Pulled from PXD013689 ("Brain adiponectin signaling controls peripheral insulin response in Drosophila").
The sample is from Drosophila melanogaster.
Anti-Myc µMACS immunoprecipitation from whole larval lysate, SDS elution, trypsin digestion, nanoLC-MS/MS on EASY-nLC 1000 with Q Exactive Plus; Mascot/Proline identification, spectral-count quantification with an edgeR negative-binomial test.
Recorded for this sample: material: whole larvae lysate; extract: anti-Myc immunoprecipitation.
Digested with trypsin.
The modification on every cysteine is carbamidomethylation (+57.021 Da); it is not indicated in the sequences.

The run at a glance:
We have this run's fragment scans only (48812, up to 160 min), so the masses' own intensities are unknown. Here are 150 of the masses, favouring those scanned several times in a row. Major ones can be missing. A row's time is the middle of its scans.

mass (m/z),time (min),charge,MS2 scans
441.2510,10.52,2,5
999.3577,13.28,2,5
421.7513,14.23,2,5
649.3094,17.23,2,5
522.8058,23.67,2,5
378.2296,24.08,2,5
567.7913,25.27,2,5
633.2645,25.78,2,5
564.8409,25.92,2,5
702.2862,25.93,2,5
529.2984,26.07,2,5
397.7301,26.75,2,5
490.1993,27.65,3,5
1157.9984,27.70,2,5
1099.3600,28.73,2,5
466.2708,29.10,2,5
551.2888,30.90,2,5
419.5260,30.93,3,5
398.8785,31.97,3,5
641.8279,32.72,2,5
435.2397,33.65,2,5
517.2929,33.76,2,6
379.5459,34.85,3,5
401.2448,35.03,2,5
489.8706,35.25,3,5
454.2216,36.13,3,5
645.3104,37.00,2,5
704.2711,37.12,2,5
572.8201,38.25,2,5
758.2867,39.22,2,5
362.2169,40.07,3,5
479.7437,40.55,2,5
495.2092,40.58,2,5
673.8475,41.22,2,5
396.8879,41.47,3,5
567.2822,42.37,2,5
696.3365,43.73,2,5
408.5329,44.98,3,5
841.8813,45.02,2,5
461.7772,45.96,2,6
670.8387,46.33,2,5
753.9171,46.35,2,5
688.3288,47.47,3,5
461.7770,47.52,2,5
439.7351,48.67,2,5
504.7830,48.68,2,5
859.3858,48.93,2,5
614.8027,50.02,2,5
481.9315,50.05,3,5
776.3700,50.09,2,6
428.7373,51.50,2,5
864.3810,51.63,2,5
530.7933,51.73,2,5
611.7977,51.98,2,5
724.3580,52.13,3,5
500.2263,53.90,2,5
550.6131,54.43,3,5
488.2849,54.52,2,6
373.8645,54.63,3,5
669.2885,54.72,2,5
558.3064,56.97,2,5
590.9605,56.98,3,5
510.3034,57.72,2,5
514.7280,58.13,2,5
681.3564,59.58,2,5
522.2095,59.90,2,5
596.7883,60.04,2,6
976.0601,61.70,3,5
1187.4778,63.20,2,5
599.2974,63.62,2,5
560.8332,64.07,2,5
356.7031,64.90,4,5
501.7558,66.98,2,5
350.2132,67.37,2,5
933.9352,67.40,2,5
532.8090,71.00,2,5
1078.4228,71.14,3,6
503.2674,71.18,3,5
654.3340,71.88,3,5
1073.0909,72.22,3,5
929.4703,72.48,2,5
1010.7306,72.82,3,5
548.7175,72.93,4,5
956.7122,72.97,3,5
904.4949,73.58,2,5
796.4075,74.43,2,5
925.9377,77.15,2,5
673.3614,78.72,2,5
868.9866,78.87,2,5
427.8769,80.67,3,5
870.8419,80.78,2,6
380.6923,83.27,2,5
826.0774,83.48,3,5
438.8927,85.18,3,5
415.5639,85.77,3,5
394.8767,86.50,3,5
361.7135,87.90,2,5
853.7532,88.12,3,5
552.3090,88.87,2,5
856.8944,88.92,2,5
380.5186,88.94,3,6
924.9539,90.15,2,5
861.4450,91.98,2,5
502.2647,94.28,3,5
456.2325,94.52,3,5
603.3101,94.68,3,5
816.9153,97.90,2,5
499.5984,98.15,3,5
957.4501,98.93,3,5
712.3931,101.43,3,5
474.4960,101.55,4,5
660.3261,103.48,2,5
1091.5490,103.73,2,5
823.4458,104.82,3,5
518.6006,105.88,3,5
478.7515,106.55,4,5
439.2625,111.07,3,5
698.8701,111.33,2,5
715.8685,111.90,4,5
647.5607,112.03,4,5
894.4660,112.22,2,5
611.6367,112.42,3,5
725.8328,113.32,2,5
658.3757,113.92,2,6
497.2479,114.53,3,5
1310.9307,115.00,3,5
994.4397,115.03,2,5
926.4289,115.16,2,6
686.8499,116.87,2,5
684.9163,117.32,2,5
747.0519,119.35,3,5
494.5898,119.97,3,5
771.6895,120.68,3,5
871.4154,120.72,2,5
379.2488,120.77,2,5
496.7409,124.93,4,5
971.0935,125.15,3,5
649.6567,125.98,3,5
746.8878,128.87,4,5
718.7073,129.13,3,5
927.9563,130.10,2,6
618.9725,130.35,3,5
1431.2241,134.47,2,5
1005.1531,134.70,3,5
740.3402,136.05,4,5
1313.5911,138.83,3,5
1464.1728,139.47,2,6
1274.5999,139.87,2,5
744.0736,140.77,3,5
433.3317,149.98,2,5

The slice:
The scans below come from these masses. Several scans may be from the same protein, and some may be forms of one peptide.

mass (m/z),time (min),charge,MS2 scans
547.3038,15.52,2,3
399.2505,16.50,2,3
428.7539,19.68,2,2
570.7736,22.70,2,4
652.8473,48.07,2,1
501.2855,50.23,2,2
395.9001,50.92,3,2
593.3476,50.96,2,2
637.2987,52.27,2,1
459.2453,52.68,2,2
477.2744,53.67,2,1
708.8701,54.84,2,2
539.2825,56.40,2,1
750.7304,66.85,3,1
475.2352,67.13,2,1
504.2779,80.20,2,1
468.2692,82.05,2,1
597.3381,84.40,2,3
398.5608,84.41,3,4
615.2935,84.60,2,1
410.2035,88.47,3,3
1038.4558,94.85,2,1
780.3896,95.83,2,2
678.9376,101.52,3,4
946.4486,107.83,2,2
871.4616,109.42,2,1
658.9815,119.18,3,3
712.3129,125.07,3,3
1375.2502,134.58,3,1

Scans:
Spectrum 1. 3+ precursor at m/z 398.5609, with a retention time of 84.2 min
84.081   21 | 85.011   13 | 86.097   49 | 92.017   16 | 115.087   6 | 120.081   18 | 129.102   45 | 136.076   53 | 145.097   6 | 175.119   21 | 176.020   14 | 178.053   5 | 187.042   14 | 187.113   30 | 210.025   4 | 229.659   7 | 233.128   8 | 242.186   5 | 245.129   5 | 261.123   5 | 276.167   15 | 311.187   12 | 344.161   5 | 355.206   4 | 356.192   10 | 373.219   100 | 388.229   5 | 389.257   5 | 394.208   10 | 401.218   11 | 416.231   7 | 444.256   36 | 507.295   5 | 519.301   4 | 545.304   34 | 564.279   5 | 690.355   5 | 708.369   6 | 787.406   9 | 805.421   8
Hits:
  IKFPYTAPTR (confidence 99%)
Source protein: Large ribosomal subunit protein eL14 (RpL14, P55841)
Assignments:
y1 +R 175.119
y2 +T 276.167
y3 +P 373.219
y3++ 187.113
y4 +A 444.256
y5 +T 545.304
y6 +Y 708.369
y7 +P 805.421
b2 +IK 242.186
b3 +F 389.257
y3-H2O 355.206
y3-NH3 356.192
y6-H2O 690.355
y7-H2O 787.406
y7-H2O++ 394.208
int. PY-CO 233.128
int. FP 245.129
int. PY 261.123
immonium K-NH3 84.081
immonium L/I 86.097
immonium F 120.081
immonium Y 136.076

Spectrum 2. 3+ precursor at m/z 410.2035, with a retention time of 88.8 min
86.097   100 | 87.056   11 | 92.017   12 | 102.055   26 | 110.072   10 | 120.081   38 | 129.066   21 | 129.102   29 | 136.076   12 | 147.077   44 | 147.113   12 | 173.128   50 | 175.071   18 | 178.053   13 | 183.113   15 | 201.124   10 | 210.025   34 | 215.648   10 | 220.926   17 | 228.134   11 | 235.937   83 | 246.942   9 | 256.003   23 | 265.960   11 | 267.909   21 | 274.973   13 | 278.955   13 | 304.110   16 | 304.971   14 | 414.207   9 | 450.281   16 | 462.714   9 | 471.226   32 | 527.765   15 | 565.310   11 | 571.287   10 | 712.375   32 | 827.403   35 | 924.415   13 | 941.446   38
Hits:
  SSLNDFDRFK (confidence 99%)
Source protein: Large ribosomal subunit protein eL14 (RpL14, P55841)
Assignments:
y1 +K 147.113
y3 +RF 450.281
y4 +D 565.310
y5 +F 712.375
y6 +D 827.403
y6++ 414.207
y7 +N 941.446
y7++ 471.226
y8++ +L 527.765
y9++ +S 571.287
b2 +SS 175.071
y1-H2O 129.102
y7-NH3 924.415
y7-NH3++ 462.714
a2 147.077
int. SL-CO 173.128
int. SL-H2O 183.113
int. SL 201.124
int. LN 228.134
immonium L/I 86.097
immonium N 87.056
immonium F 120.081

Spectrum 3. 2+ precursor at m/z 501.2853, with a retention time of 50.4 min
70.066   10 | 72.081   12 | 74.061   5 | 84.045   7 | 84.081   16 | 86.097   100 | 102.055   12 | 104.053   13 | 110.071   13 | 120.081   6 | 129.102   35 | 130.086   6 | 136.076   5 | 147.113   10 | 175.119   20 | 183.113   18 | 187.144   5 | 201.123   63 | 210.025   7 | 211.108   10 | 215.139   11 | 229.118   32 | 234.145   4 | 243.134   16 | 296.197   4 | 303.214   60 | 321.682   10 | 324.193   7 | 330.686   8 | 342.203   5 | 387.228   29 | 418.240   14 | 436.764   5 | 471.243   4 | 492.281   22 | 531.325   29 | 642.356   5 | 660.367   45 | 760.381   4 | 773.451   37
Hits:
  EVIEIDKR (confidence 99%)
Source protein: Dodeca-satellite-binding protein 1, isoform A (Dp1, Q7KN75)
Assignments:
y1 +R 175.119
y2 +K 303.214
y3 +D 418.240
y4 +I 531.325
y5 +E 660.367
y5++ 330.686
y6 +I 773.451
y6++ 387.228
y7++ +V 436.764
b2 +EV 229.118
b3 +I 342.203
b4 +E 471.243
y5-H2O 642.356
y5-H2O++ 321.682
b2-H2O 211.108
b3-H2O 324.193
a1 102.055
a2 201.123
precursor-H2O++ 492.281
int. IE-CO 215.139
int. IE 243.134
immonium V 72.081
immonium E-H2O 84.045
immonium K-NH3 84.081
immonium L/I 86.097

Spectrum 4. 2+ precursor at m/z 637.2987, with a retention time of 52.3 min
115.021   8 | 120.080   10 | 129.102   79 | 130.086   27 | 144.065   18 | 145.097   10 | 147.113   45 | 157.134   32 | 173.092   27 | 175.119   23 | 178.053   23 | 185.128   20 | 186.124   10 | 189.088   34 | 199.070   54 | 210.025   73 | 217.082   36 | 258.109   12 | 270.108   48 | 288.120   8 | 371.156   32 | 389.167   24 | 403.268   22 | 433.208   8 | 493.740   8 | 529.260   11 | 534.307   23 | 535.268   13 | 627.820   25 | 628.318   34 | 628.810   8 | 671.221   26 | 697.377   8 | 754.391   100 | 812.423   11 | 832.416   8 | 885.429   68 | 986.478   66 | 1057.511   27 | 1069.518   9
Hits:
  DTATMGYMAGKK (confidence 99%)
Source protein: Heat shock protein 83 (Hsp83, P02828)
Assignments:
y1 +K 147.113
y4 +AGK 403.268
y5 +M 534.307
y6 +Y 697.377
y7 +G 754.391
y8 +M 885.429
y9 +T 986.478
y9++ 493.740
y10 +A 1057.511
y10++ 529.260
b2 +DT 217.082
b3 +A 288.120
b4 +T 389.167
y1-H2O 129.102
y1-NH3 130.086
b2-H2O 199.070
b3-H2O 270.108
b4-H2O 371.156
a2 189.088
int. TA-CO 145.097
int. TA 173.092
int. GK 186.124

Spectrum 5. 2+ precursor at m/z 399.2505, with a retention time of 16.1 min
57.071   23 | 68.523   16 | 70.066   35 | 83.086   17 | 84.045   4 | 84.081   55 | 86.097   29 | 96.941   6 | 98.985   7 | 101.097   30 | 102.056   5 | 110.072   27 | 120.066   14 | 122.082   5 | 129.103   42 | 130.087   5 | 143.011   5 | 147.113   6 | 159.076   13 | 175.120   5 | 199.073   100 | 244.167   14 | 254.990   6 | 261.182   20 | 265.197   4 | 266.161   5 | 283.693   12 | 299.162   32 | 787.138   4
Hits: no peptide assigned

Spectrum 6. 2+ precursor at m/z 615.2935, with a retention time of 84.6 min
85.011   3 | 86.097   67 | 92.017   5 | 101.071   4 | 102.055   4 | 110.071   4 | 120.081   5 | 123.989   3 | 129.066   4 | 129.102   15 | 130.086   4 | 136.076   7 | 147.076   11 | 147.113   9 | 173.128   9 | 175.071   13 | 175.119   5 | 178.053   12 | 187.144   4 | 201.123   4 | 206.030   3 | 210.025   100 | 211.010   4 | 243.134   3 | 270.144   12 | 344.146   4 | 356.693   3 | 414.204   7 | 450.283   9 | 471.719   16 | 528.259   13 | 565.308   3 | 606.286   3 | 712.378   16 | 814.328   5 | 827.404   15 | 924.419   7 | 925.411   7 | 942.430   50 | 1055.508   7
Relative to scan 2, the neutral mass is about 0.98 Da heavier. The peaks in common include scan 2's b2, y1, y3, y4, y5, y6 and y6++. Shifted by that mass, divided by the ion's charge: scan 2's y7 to 942.430, y7++ to 471.719, y8++ to 528.259.
Hits:
  SSLN[Deamidated]DFDRFK (confidence 99%)
Source protein: Large ribosomal subunit protein eL14 (RpL14, P55841)
Assignments:
y1 +K 147.113
y3 +RF 450.283
y4 +D 565.308
y5 +F 712.378
y5++ 356.693
y6 +D 827.404
y6++ 414.204
y7 +N[Deamidated] 942.430
y7++ 471.719
y8 +L 1055.508
y8++ 528.259
b2 +SS 175.071
y1-H2O 129.102
y1-NH3 130.086
y7-H2O 924.419
y7-NH3 925.411
b3-H2O 270.144
a2 147.076
precursor-H2O++ 606.286
int. SL-CO 173.128
int. SL 201.123
int. LN[Deamidated]D 344.146
immonium L/I 86.097
immonium F 120.081

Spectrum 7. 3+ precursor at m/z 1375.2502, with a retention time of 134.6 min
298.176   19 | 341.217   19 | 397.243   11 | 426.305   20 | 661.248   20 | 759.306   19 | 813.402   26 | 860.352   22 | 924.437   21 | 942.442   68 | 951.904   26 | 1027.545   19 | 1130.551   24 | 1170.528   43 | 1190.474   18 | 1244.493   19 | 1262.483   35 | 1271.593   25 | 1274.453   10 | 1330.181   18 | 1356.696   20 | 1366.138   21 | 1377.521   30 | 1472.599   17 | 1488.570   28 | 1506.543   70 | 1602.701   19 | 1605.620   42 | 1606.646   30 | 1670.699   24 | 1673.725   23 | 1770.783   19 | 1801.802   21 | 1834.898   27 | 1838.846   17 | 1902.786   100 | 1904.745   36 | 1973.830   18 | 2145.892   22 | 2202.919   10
Hits:
  LGLGIDEDEPM[Oxidation]TTDDAQSAGDAPSLVEDTEDASHMEEVD isolated at M+3 (confidence 65%)
  LGLGIDEDEP[Oxidation]MTTDDAQSAGDAPSLVEDTEDASHMEEVD isolated at M+3 (confidence 25%)
The site of the modification is ambiguous.
Source protein: Heat shock protein 83 (Hsp83, P02828)
Assignments for the first candidate:
y6 759.306
y11 1262.483
y12 +D 1377.521
y13 +E 1506.543
y14 +V 1605.620
y17 +PSL 1902.786
y17++ 951.904
y18 +A 1973.830
y20 +GD 2145.892
b4 341.217
b8 813.402
b9 +E 942.442
y11-H2O 1244.493
y13-H2O 1488.570
b9-H2O 924.437
int. PSL 298.176
int. PSLV 397.243

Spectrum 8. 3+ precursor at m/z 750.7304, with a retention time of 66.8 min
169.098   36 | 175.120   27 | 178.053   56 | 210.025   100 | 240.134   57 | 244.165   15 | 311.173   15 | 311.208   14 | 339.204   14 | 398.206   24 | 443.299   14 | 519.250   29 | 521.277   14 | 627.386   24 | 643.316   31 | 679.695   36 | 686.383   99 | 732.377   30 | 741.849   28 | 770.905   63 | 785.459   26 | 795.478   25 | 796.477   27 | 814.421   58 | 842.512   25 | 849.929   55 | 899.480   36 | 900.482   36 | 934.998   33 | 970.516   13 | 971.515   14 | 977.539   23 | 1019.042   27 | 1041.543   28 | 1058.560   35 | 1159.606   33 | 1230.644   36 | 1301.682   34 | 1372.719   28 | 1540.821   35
Hits:
  AAAPAAVASPAAAATSADASPSPAKK (confidence 99%)
Source protein: Zinc finger protein on ecdysone puffs (Pep, P41073)
Assignments:
y4 443.299
y6 +PS 627.386
y8 +AS 785.459
y9 +D 900.482
y10 +A 971.515
y11 +S 1058.560
y12 +T 1159.606
y13 +A 1230.644
y14 +A 1301.682
y15 +A 1372.719
y17 +PA 1540.821
y17++ 770.905
y18++ +S 814.421
y20++ +VA 899.480
y21++ +A 934.998
y22++ +A 970.516
y23++ +P 1019.042
y23+++ 679.695
b4 311.173
y11-NH3 1041.543
int. AP 169.098
int. AAP 240.134
int. PAAV 339.204

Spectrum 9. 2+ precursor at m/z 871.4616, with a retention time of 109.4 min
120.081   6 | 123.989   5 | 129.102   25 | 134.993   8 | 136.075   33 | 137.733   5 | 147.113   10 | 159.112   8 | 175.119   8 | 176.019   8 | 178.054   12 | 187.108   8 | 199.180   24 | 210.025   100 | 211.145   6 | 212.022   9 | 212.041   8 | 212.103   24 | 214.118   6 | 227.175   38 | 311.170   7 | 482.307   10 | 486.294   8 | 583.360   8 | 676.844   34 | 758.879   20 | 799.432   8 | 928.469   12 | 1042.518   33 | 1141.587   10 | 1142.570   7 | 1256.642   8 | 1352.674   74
Hits:
  LLYPNVNESETPLPR (confidence 99%)
Source protein: Ran-binding proteins 9/10 homolog (RanBPM, Q4Z8K6)
Assignments:
y1 +R 175.119
y4 +PLP 482.307
y5 +T 583.360
y7 +SE 799.432
y8 +E 928.469
y9 +N 1042.518
y10 +V 1141.587
y12 +PN 1352.674
y12++ 676.844
b2 +LL 227.175
a2 199.180
int. PL 211.145
int. PN 212.103
int. NV 214.118
int. PNV 311.170
immonium Y 136.075

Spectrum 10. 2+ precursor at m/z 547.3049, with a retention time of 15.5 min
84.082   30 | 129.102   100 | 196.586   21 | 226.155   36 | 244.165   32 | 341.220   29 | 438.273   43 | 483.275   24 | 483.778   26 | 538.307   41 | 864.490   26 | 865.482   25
Hits:
  GATGSGPKPPPK (confidence 90%)
Source protein: Zinc finger protein on ecdysone puffs (Pep, P41073)
Assignments:
y2 +PK 244.165
y3 +P 341.220
y4 +P 438.273
y9 864.490
y10++ +T 483.275
y1-H2O 129.102
y2-H2O 226.155
precursor-H2O++ 538.307
immonium K-NH3 84.082
y10++ M+1 483.778

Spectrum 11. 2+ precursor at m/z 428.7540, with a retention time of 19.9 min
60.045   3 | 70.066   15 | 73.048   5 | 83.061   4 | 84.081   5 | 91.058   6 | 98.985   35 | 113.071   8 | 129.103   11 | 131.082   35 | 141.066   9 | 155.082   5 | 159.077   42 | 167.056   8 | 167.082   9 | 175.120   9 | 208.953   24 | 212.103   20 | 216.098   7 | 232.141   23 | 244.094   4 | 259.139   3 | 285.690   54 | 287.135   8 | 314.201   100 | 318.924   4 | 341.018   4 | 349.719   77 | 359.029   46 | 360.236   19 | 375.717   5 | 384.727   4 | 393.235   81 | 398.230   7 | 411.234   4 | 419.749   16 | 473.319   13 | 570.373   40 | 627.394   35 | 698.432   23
Hits:
  ASAGPLKGR (confidence 99%)
Source protein: Large ribosomal subunit protein eL14 (RpL14, P55841)
Assignments:
y1 +R 175.120
y2 +G 232.141
y3 +K 360.236
y4 +L 473.319
y5 +P 570.373
y5++ 285.690
y6 +G 627.394
y6++ 314.201
y7 +A 698.432
y7++ 349.719
y8++ +S 393.235
b2 +AS 159.077
b4 +AG 287.135
b2-H2O 141.066
b3-H2O 212.103
a2 131.082
a4 259.139
precursor-H2O++ 419.749
int. GP 155.082
int. SAG 216.098
immonium S 60.045
immonium P 70.066
immonium K-NH3 84.081

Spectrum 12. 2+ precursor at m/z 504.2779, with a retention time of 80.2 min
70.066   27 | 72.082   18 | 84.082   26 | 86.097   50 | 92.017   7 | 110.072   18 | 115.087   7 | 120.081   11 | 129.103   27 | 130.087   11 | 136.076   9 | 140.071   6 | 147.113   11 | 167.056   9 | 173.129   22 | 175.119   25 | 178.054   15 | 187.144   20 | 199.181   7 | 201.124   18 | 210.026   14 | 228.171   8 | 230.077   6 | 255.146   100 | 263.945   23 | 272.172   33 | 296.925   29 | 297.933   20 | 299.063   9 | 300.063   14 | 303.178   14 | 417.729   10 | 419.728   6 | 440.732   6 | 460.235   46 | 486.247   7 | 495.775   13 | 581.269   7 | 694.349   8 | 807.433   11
Hits:
  SIILYDQR (confidence 99%)
Source protein: DDB1- and CUL4-associated factor 13 (Dmel\CG7275, Q9VUN7)
Assignments:
y1 +R 175.119
y2 +Q 303.178
y4 +YD 581.269
y5 +L 694.349
y6 +I 807.433
b2 +SI 201.124
a2 173.129
immonium L/I 86.097
immonium Y 136.076

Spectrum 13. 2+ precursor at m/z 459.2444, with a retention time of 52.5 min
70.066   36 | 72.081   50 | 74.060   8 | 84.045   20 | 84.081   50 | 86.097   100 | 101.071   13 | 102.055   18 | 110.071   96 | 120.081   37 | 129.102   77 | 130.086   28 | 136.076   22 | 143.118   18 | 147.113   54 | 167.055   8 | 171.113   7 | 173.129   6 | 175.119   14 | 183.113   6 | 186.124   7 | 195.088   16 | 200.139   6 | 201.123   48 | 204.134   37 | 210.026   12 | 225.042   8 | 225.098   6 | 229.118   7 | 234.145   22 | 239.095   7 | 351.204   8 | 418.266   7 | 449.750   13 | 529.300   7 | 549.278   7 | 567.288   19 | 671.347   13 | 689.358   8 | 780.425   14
Hits:
  HGVSSVFGK (confidence 99%)
Source protein: F-actin-capping protein subunit alpha (cpa, Q9W2N0)
Assignments:
y1 +K 147.113
y2 +G 204.134
y3 +F 351.204
y8 780.425
b2 +HG 195.088
b6 567.288
y1-H2O 129.102
y1-NH3 130.086
y2-H2O 186.124
b6-H2O 549.278
immonium V 72.081
immonium K-NH3 84.081
immonium H 110.071
immonium F 120.081

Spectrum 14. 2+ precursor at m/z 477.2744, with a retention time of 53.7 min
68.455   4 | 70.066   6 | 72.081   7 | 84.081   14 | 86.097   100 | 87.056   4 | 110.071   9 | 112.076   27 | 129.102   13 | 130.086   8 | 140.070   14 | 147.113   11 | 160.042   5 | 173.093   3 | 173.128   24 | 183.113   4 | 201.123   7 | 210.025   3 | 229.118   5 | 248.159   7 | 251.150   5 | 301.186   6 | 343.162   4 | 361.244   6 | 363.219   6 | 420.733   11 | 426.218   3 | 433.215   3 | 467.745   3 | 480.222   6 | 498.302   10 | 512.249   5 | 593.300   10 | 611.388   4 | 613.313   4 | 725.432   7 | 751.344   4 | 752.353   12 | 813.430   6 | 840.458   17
Hits:
  LN[Deamidated]NLHLTK (confidence 99%)
Source protein: Large ribosomal subunit protein eL14 (RpL14, P55841)
Assignments:
y1 +K 147.113
y2 +T 248.159
y3 +L 361.244
y4 +H 498.302
y5 +L 611.388
y6 +N 725.432
y6++ 363.219
y7 +N[Deamidated] 840.458
y7++ 420.733
b2 +LN[Deamidated] 229.118
b3 +N 343.162
b5 +LH 593.300
y1-H2O 129.102
y1-NH3 130.086
a2 201.123
int. LH 251.150
int. N[Deamidated]NLH 480.222
immonium K-NH3 84.081
immonium L/I 86.097
immonium N 87.056
immonium H 110.071

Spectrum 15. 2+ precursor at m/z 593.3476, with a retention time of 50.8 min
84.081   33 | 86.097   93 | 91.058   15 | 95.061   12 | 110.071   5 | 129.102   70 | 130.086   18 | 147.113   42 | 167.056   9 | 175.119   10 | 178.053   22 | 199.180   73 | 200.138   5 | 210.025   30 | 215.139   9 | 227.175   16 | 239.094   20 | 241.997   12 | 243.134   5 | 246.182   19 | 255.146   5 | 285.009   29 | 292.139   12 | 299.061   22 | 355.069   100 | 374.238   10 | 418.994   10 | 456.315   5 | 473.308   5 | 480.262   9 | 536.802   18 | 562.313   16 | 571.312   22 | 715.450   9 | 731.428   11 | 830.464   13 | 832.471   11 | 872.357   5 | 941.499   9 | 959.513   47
Hits:
  IIEDNKVNIK (confidence 99%)
Source protein: Dodeca-satellite-binding protein 1, isoform A (Dp1, Q7KN75)
Assignments:
y1 +K 147.113
y3 +NI 374.238
y4 +V 473.308
y6 +NK 715.450
y7 +D 830.464
y8 +E 959.513
y8++ 480.262
y9++ +I 536.802
b2 +II 227.175
y1-H2O 129.102
y1-NH3 130.086
y8-H2O 941.499
a2 199.180
int. IE-CO 215.139
int. IE 243.134
immonium K-NH3 84.081
immonium L/I 86.097

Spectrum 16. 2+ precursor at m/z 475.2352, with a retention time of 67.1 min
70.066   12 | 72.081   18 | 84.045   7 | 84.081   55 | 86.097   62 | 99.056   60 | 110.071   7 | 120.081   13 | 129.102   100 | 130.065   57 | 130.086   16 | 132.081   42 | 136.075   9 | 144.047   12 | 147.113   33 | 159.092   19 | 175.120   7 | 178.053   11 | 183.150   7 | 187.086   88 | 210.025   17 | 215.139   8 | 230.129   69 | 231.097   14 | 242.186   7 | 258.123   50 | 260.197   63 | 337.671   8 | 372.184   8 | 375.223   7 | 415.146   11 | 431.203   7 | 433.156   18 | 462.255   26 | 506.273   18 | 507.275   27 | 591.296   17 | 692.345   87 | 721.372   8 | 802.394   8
Hits:
  AWTESDLK (confidence 99%)
Source protein: Large ribosomal subunit protein eL14 (RpL14, P55841)
Assignments:
y1 +K 147.113
y2 +L 260.197
y3 +D 375.223
y4 +S 462.255
y5 +E 591.296
y6 +T 692.345
b2 +AW 258.123
y1-H2O 129.102
y1-NH3 130.086
y2-H2O 242.186
y6-H2O++ 337.671
y7-NH3++ 431.203
a2 230.129
int. TE 231.097
int. TESD 433.156
immonium E-H2O 84.045
immonium K-NH3 84.081
immonium L/I 86.097
immonium W 159.092

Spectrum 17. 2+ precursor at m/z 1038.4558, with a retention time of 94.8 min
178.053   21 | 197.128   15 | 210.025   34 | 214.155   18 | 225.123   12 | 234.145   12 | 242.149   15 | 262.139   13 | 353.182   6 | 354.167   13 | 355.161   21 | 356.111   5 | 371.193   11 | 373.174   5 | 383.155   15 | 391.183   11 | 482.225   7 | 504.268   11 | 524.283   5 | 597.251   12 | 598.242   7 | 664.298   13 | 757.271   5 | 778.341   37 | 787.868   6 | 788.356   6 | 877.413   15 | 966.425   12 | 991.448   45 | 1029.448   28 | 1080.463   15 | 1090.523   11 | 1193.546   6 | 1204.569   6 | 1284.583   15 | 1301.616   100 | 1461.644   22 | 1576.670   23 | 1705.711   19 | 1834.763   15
Hits:
  QLEEDCPNVNVNCLEDK (confidence 99%)
Source protein: Dodeca-satellite-binding protein 1, isoform A (Dp1, Q7KN75)
Assignments:
y2 +DK 262.139
y3 +E 391.183
y4 +L 504.268
y5 +C 664.298
y6 +N 778.341
y7 +V 877.413
y8 +N 991.448
y9 +V 1090.523
y10 +N 1204.569
y11 +P 1301.616
y12 +C 1461.644
y13 +D 1576.670
y14 +E 1705.711
y15 +E 1834.763
b2 +QL 242.149
b3 +E 371.193
y3-H2O 373.174
y11-NH3 1284.583
b2-NH3 225.123
b3-H2O 353.182
b3-NH3 354.167
b4-H2O 482.225
b5-H2O 597.251
b5-NH3 598.242
b6-H2O 757.271
a2 214.155
precursor-H2O++ 1029.448
int. PNVNV 524.283

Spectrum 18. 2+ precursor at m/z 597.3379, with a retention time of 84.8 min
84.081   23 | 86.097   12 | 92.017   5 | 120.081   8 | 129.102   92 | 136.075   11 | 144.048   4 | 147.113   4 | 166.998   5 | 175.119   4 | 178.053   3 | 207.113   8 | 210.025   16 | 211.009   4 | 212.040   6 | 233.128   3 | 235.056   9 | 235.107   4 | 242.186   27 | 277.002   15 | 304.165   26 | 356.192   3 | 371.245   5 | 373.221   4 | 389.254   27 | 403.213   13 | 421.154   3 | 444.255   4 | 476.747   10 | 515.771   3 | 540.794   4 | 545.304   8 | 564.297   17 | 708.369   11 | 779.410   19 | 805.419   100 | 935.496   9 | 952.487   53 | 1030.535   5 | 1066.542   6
Same neutral mass as scan 1, in a different charge state. Recurring here: that scan's b2, b3, y1, y3, y4, y5, y6 and y7.
Hits:
  IKFPYTAPTR (confidence 99%)
Source protein: Large ribosomal subunit protein eL14 (RpL14, P55841)
Assignments:
y1 +R 175.119
y3 +PT 373.221
y4 +A 444.255
y5 +T 545.304
y6 +Y 708.369
y7 +P 805.419
y7++ 403.213
y8 +F 952.487
y8++ 476.747
y9++ +K 540.794
b2 +IK 242.186
b3 +F 389.254
y3-NH3 356.192
b3-H2O 371.245
immonium K-NH3 84.081
immonium L/I 86.097
immonium F 120.081
immonium Y 136.075

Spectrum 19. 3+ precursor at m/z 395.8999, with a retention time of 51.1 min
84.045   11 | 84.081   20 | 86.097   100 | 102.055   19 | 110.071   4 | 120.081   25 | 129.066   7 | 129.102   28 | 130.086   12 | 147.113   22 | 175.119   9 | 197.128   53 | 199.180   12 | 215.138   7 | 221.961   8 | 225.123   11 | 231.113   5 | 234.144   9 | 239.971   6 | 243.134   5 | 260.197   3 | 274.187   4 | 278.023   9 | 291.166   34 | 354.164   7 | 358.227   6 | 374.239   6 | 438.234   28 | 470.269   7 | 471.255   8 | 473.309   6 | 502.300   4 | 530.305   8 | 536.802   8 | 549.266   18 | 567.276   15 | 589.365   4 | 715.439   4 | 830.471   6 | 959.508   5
Same neutral mass as scan 15, in a different charge state and at about the same time. Shared peaks include scan 15's y1, y3, y4, y6, y7, y8 and y9++.
Hits:
  IIEDNKVNIK (confidence 99%)
Source protein: Dodeca-satellite-binding protein 1, isoform A (Dp1, Q7KN75)
Assignments:
y1 +K 147.113
y2 +I 260.197
y3 +N 374.239
y4 +V 473.309
y6 +NK 715.439
y6++ 358.227
y7 +D 830.471
y8 +E 959.508
y9++ +I 536.802
y1-H2O 129.102
y1-NH3 130.086
y8-H2O++ 471.255
b5-H2O 567.276
a2 199.180
immonium E-H2O 84.045
immonium K-NH3 84.081
immonium L/I 86.097
immonium E 102.055

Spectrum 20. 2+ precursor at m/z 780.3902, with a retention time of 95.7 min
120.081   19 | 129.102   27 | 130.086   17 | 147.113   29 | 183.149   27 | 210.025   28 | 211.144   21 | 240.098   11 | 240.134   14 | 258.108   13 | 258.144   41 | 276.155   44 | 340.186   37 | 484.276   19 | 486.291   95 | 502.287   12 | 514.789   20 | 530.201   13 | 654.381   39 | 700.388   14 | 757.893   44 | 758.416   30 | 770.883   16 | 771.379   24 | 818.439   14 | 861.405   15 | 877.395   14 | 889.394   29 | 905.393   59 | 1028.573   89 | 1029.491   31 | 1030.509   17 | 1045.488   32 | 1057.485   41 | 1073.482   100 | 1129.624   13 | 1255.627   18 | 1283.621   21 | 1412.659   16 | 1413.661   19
Hits:
  [Acetyl]-MEQTPITDAEKVR (confidence 90%)
Source protein: F-actin-capping protein subunit alpha (cpa, Q9W2N0)
Assignments:
y7 818.439
y9 +PI 1028.573
y9++ 514.789
y10 +T 1129.624
precursor-H2O++ 771.379

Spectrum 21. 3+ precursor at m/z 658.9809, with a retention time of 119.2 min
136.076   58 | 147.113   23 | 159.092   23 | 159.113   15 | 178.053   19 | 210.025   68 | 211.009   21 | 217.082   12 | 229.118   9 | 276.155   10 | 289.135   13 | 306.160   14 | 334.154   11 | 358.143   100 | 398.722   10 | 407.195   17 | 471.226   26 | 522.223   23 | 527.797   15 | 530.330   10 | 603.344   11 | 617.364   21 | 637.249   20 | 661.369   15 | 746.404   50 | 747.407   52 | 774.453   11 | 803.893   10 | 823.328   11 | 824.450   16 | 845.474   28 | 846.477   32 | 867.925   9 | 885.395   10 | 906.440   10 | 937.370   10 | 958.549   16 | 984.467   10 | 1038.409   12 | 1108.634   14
Hits: none found

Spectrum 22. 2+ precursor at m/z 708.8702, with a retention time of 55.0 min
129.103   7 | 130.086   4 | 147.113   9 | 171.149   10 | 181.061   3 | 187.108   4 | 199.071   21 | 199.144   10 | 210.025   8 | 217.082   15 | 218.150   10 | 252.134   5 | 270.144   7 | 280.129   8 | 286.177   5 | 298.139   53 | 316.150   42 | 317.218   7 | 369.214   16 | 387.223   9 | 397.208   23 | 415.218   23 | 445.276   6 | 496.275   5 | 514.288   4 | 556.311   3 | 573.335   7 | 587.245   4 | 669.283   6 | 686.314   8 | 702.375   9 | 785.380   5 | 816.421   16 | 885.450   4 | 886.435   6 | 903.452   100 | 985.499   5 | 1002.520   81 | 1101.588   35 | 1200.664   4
Hits:
  ESVVVSNEQQVAK (confidence 99%)
Source protein: F-actin-capping protein subunit alpha (cpa, Q9W2N0)
Assignments:
y1 +K 147.113
y2 +A 218.150
y3 +V 317.218
y4 +Q 445.276
y5 +Q 573.335
y6 +E 702.375
y7 +N 816.421
y8 +S 903.452
y9 +V 1002.520
y10 +V 1101.588
y11 +V 1200.664
b2 +ES 217.082
b3 +V 316.150
b4 +V 415.218
b5 +V 514.288
y1-H2O 129.103
y1-NH3 130.086
y5-NH3 556.311
y9-NH3 985.499
b2-H2O 199.071
b3-H2O 298.139
b4-H2O 397.208
b5-H2O 496.275
a4 387.223
int. VV-CO 171.149
int. SV 187.108
int. VV 199.144
int. SVV 286.177

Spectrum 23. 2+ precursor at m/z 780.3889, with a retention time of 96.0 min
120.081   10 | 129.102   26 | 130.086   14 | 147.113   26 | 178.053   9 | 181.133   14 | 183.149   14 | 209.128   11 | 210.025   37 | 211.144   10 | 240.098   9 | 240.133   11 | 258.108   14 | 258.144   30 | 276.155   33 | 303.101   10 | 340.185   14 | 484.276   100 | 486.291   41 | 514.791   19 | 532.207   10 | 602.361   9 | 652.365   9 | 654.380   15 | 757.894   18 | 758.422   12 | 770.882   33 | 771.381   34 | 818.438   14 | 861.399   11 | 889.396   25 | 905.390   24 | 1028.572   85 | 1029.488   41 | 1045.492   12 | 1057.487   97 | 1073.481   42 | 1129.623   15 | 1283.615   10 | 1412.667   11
Same precursor as scan 20 and at about the same time. Shared peaks include that scan's y7, y9, y9++ and y10.
Hits:
  [Acetyl]-MEQTPITDAEKVR (confidence 90%)
Source protein: F-actin-capping protein subunit alpha (cpa, Q9W2N0)
Assignments:
y5 602.361
y7 +TD 818.438
y9 +PI 1028.572
y9++ 514.791
y10 +T 1129.623
b2 +[Acetyl]-ME 303.101
b4 +QT 532.207
precursor-H2O++ 771.381

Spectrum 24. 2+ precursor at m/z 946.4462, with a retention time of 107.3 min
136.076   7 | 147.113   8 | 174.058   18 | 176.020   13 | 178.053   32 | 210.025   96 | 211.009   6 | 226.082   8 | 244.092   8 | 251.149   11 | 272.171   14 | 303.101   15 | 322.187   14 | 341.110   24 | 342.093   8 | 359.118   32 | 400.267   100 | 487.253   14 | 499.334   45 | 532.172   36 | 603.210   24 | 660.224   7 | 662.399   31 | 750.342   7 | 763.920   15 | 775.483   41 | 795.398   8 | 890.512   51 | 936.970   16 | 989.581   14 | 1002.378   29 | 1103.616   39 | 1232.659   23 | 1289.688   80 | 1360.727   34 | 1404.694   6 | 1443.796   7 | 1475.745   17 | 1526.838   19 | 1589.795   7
Hits:
  [Acetyl]-MENDAGENVDLYVPRK (confidence 99%)
Source protein: Small ribosomal subunit protein eS21 (RpS21, O76927)
Assignments:
y1 +K 147.113
y3 +PR 400.267
y4 +V 499.334
y5 +Y 662.399
y6 +L 775.483
y7 +D 890.512
y8 +V 989.581
y9 +N 1103.616
y10 +E 1232.659
y11 +G 1289.688
y12 +A 1360.727
y13 +D 1475.745
y14 +N 1589.795
y14++ 795.398
b1 +[Acetyl]-M 174.058
b2 +E 303.101
b4 +ND 532.172
b5 +A 603.210
b6 +G 660.224
b9 +ENV 1002.378
int. EN-H2O 226.082
int. EN 244.092
int. END-H2O 341.110
int. END 359.118
immonium Y 136.076

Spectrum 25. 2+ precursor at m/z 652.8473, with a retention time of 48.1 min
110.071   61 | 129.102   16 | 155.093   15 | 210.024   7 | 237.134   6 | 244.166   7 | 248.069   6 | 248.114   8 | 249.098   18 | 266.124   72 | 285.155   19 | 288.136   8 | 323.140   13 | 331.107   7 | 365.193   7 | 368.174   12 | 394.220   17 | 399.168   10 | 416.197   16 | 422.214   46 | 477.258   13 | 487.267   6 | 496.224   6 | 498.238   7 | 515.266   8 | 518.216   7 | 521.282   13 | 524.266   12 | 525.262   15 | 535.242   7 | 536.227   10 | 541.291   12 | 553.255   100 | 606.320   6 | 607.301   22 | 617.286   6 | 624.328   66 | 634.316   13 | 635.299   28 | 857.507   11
Hits:
  CSTVSVEVAKPK (confidence 90%)
Source protein: Dodeca-satellite-binding protein 1, isoform A (Dp1, Q7KN75)
Assignments:
y2 +PK 244.166
y8 857.507
b2 +CS 248.069
y1-H2O 129.102
b3-H2O 331.107

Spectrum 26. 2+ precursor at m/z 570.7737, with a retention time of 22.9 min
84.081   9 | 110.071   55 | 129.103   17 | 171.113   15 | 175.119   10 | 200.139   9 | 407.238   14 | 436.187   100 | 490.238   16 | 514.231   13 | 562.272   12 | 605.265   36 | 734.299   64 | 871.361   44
Hits:
  LGVHEDSNNR (confidence 99%)
Source protein: Heat shock protein 83 (Hsp83, P02828)
Assignments:
y1 +R 175.119
y4 +SNN 490.238
y5 +D 605.265
y6 +E 734.299
y7 +H 871.361
y7++ 436.187
y9++ +GV 514.231
b2 +LG 171.113
b4 +VH 407.238
immonium H 110.071

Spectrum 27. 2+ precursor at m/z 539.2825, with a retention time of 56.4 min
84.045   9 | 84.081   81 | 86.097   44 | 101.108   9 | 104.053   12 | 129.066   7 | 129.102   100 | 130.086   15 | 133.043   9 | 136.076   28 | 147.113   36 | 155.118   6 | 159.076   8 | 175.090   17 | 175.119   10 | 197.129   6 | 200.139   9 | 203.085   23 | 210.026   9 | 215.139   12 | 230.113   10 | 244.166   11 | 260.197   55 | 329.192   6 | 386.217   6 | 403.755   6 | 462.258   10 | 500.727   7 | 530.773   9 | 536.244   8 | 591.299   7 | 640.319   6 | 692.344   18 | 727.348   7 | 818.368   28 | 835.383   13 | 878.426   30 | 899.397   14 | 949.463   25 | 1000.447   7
Compared with scan 16, the neutral mass is about 128.09 Da heavier. Recurring here: that scan's y1, y2, y4, y5 and y6. Moved by the same mass: scan 16's b2 to 386.217 (b3 here).
Hits:
  KAWTESDLK (confidence 99%)
Source protein: Large ribosomal subunit protein eL14 (RpL14, P55841)
Assignments:
y1 +K 147.113
y2 +L 260.197
y4 +SD 462.258
y5 +E 591.299
y6 +T 692.344
y7 +W 878.426
y8 +A 949.463
b2 +KA 200.139
b3 +W 386.217
b7 818.368
y1-H2O 129.102
y1-NH3 130.086
a1 101.108
precursor-NH3++ 530.773
immonium E-H2O 84.045
immonium K-NH3 84.081
immonium L/I 86.097

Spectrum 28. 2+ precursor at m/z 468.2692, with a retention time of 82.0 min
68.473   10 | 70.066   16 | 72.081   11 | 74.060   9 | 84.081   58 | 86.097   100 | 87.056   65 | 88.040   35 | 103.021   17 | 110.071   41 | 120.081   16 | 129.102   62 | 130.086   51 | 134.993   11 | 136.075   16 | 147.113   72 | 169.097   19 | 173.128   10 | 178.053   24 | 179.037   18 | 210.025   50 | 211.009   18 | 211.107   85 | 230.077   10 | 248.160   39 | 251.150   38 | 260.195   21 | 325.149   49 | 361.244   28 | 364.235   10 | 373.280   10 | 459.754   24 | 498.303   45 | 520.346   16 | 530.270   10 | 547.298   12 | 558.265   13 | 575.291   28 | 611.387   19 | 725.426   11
Relative to scan 14, this peptide measures about 18.01 Da lighter. Recurring here: scan 14's y1, y2, y3, y4, y5 and y6. Shifted by that mass: that scan's b2 to 211.107, b3 to 325.149, b5 to 575.291.
Hits:
  LN[Ammonia-loss]NLHLTK (confidence 70%)
Source protein: Large ribosomal subunit protein eL14 (RpL14, P55841), if the peptide is right
Assignments:
y1 +K 147.113
y2 +T 248.160
y3 +L 361.244
y4 +H 498.303
y5 +L 611.387
y6 +N 725.426
b2 +LN[Ammonia-loss] 211.107
b3 +N 325.149
b5 +LH 575.291
y1-H2O 129.102
y1-NH3 130.086
b5-NH3 558.265
a5 547.298
precursor-NH3++ 459.754
int. LH 251.150
int. LHL 364.235
immonium T 74.060
immonium K-NH3 84.081
immonium L/I 86.097
immonium N 87.056
immonium H 110.071

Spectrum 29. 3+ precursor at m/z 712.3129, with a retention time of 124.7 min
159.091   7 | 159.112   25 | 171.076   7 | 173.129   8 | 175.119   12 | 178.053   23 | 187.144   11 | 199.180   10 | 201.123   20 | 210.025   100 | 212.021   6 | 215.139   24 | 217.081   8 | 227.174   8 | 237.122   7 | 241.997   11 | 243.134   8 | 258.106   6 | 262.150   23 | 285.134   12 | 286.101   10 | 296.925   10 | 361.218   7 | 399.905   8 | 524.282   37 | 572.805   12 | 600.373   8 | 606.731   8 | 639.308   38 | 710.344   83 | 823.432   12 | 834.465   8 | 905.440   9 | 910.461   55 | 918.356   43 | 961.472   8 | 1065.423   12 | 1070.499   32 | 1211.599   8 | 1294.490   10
Hits:
  FHTSASGDDFCSLADYVSR (confidence 99%)
Source protein: Heat shock protein 83 (Hsp83, P02828)
Assignments:
y1 +R 175.119
y2 +S 262.150
y3 +V 361.218
y4 +Y 524.282
y5 +D 639.308
y6 +A 710.344
y7 +L 823.432
y8 +S 910.461
y9 +C 1070.499
b2 +FH 285.134
b9 918.356
b10 +F 1065.423
int. SL-CO 173.129
int. SL 201.123

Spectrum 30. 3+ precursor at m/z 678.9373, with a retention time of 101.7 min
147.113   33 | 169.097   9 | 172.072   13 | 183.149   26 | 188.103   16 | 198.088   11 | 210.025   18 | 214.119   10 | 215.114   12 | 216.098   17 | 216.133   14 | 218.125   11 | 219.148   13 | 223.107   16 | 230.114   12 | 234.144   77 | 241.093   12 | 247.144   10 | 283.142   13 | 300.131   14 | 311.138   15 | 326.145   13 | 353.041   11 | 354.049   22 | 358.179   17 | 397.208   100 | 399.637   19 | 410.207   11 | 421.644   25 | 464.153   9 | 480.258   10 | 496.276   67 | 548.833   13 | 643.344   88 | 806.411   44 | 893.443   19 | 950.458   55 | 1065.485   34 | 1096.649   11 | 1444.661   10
Hits: no reliable match

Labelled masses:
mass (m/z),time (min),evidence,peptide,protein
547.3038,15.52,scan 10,GATGSGPKPPPK,Pep
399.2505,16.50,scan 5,not assigned,-
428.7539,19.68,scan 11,ASAGPLKGR,RpL14
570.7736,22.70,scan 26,LGVHEDSNNR,Hsp83
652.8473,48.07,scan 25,CSTVSVEVAKPK,Dp1
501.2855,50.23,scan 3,EVIEIDKR,Dp1
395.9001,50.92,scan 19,IIEDNKVNIK,Dp1
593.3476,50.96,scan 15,IIEDNKVNIK,Dp1
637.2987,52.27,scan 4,DTATMGYMAGKK,Hsp83
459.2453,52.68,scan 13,HGVSSVFGK,cpa
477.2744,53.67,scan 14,LN[Deamidated]NLHLTK,RpL14
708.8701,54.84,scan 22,ESVVVSNEQQVAK,cpa
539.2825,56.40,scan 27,KAWTESDLK,RpL14
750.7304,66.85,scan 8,AAAPAAVASPAAAATSADASPSPAKK,Pep
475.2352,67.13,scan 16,AWTESDLK,RpL14
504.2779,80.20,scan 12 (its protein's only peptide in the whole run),SIILYDQR,DDB1- and CUL4-associated factor 13 (Q9VUN7) (rests on one peptide)
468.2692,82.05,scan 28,LN[Ammonia-loss]NLHLTK (uncertain),"RpL14, if the peptide is right"
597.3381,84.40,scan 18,IKFPYTAPTR,RpL14
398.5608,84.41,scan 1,IKFPYTAPTR,RpL14
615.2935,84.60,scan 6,SSLN[Deamidated]DFDRFK,RpL14
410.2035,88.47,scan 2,SSLNDFDRFK,RpL14
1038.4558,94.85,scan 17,QLEEDCPNVNVNCLEDK,Dp1
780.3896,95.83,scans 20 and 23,[Acetyl]-MEQTPITDAEKVR,cpa
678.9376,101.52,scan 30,not assigned,-
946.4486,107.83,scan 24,[Acetyl]-MENDAGENVDLYVPRK,RpS21
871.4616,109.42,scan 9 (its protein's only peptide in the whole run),LLYPNVNESETPLPR,RanBPM (rests on one peptide)
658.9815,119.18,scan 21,not assigned,-
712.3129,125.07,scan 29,FHTSASGDDFCSLADYVSR,Hsp83
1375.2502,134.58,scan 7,LGLGIDEDEPM[Oxidation]TTDDAQSAGDAPSLVEDTEDASHMEEVD isolated at M+3 (site uncertain),Hsp83

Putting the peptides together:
- Scans 1, 2, 6, 11, 14, 16, 18 and 27: 6 peptides of Large ribosomal subunit protein eL14 (RpL14, P55841). These scans cover residues 15-23, 52-59, 62-71, 75-83 and 102-111 of its 166 residues. Scan 28 may belong here too.
- Scans 3, 15, 17, 19 and 25: 4 peptides of Dodeca-satellite-binding protein 1, isoform A (Dp1, Q7KN75). These scans cover residues 313-324, 407-423, 1149-1156 and 1172-1181 of its 1301 residues.
- Scans 4, 7, 26 and 29: 4 peptides of Heat shock protein 83 (Hsp83, P02828). These scans cover residues 432-441, 450-468, 606-617 and 679-717 of its 717 residues.
- Scans 8 and 10: 2 peptides of Zinc finger protein on ecdysone puffs (Pep, P41073). These scans cover residues 150-161 and 665-690 of its 716 residues.
- Scans 13, 20, 22 and 23: 3 peptides of F-actin-capping protein subunit alpha (cpa, Q9W2N0). These scans cover residues 1-13, 136-144 and 214-226 of its 286 residues.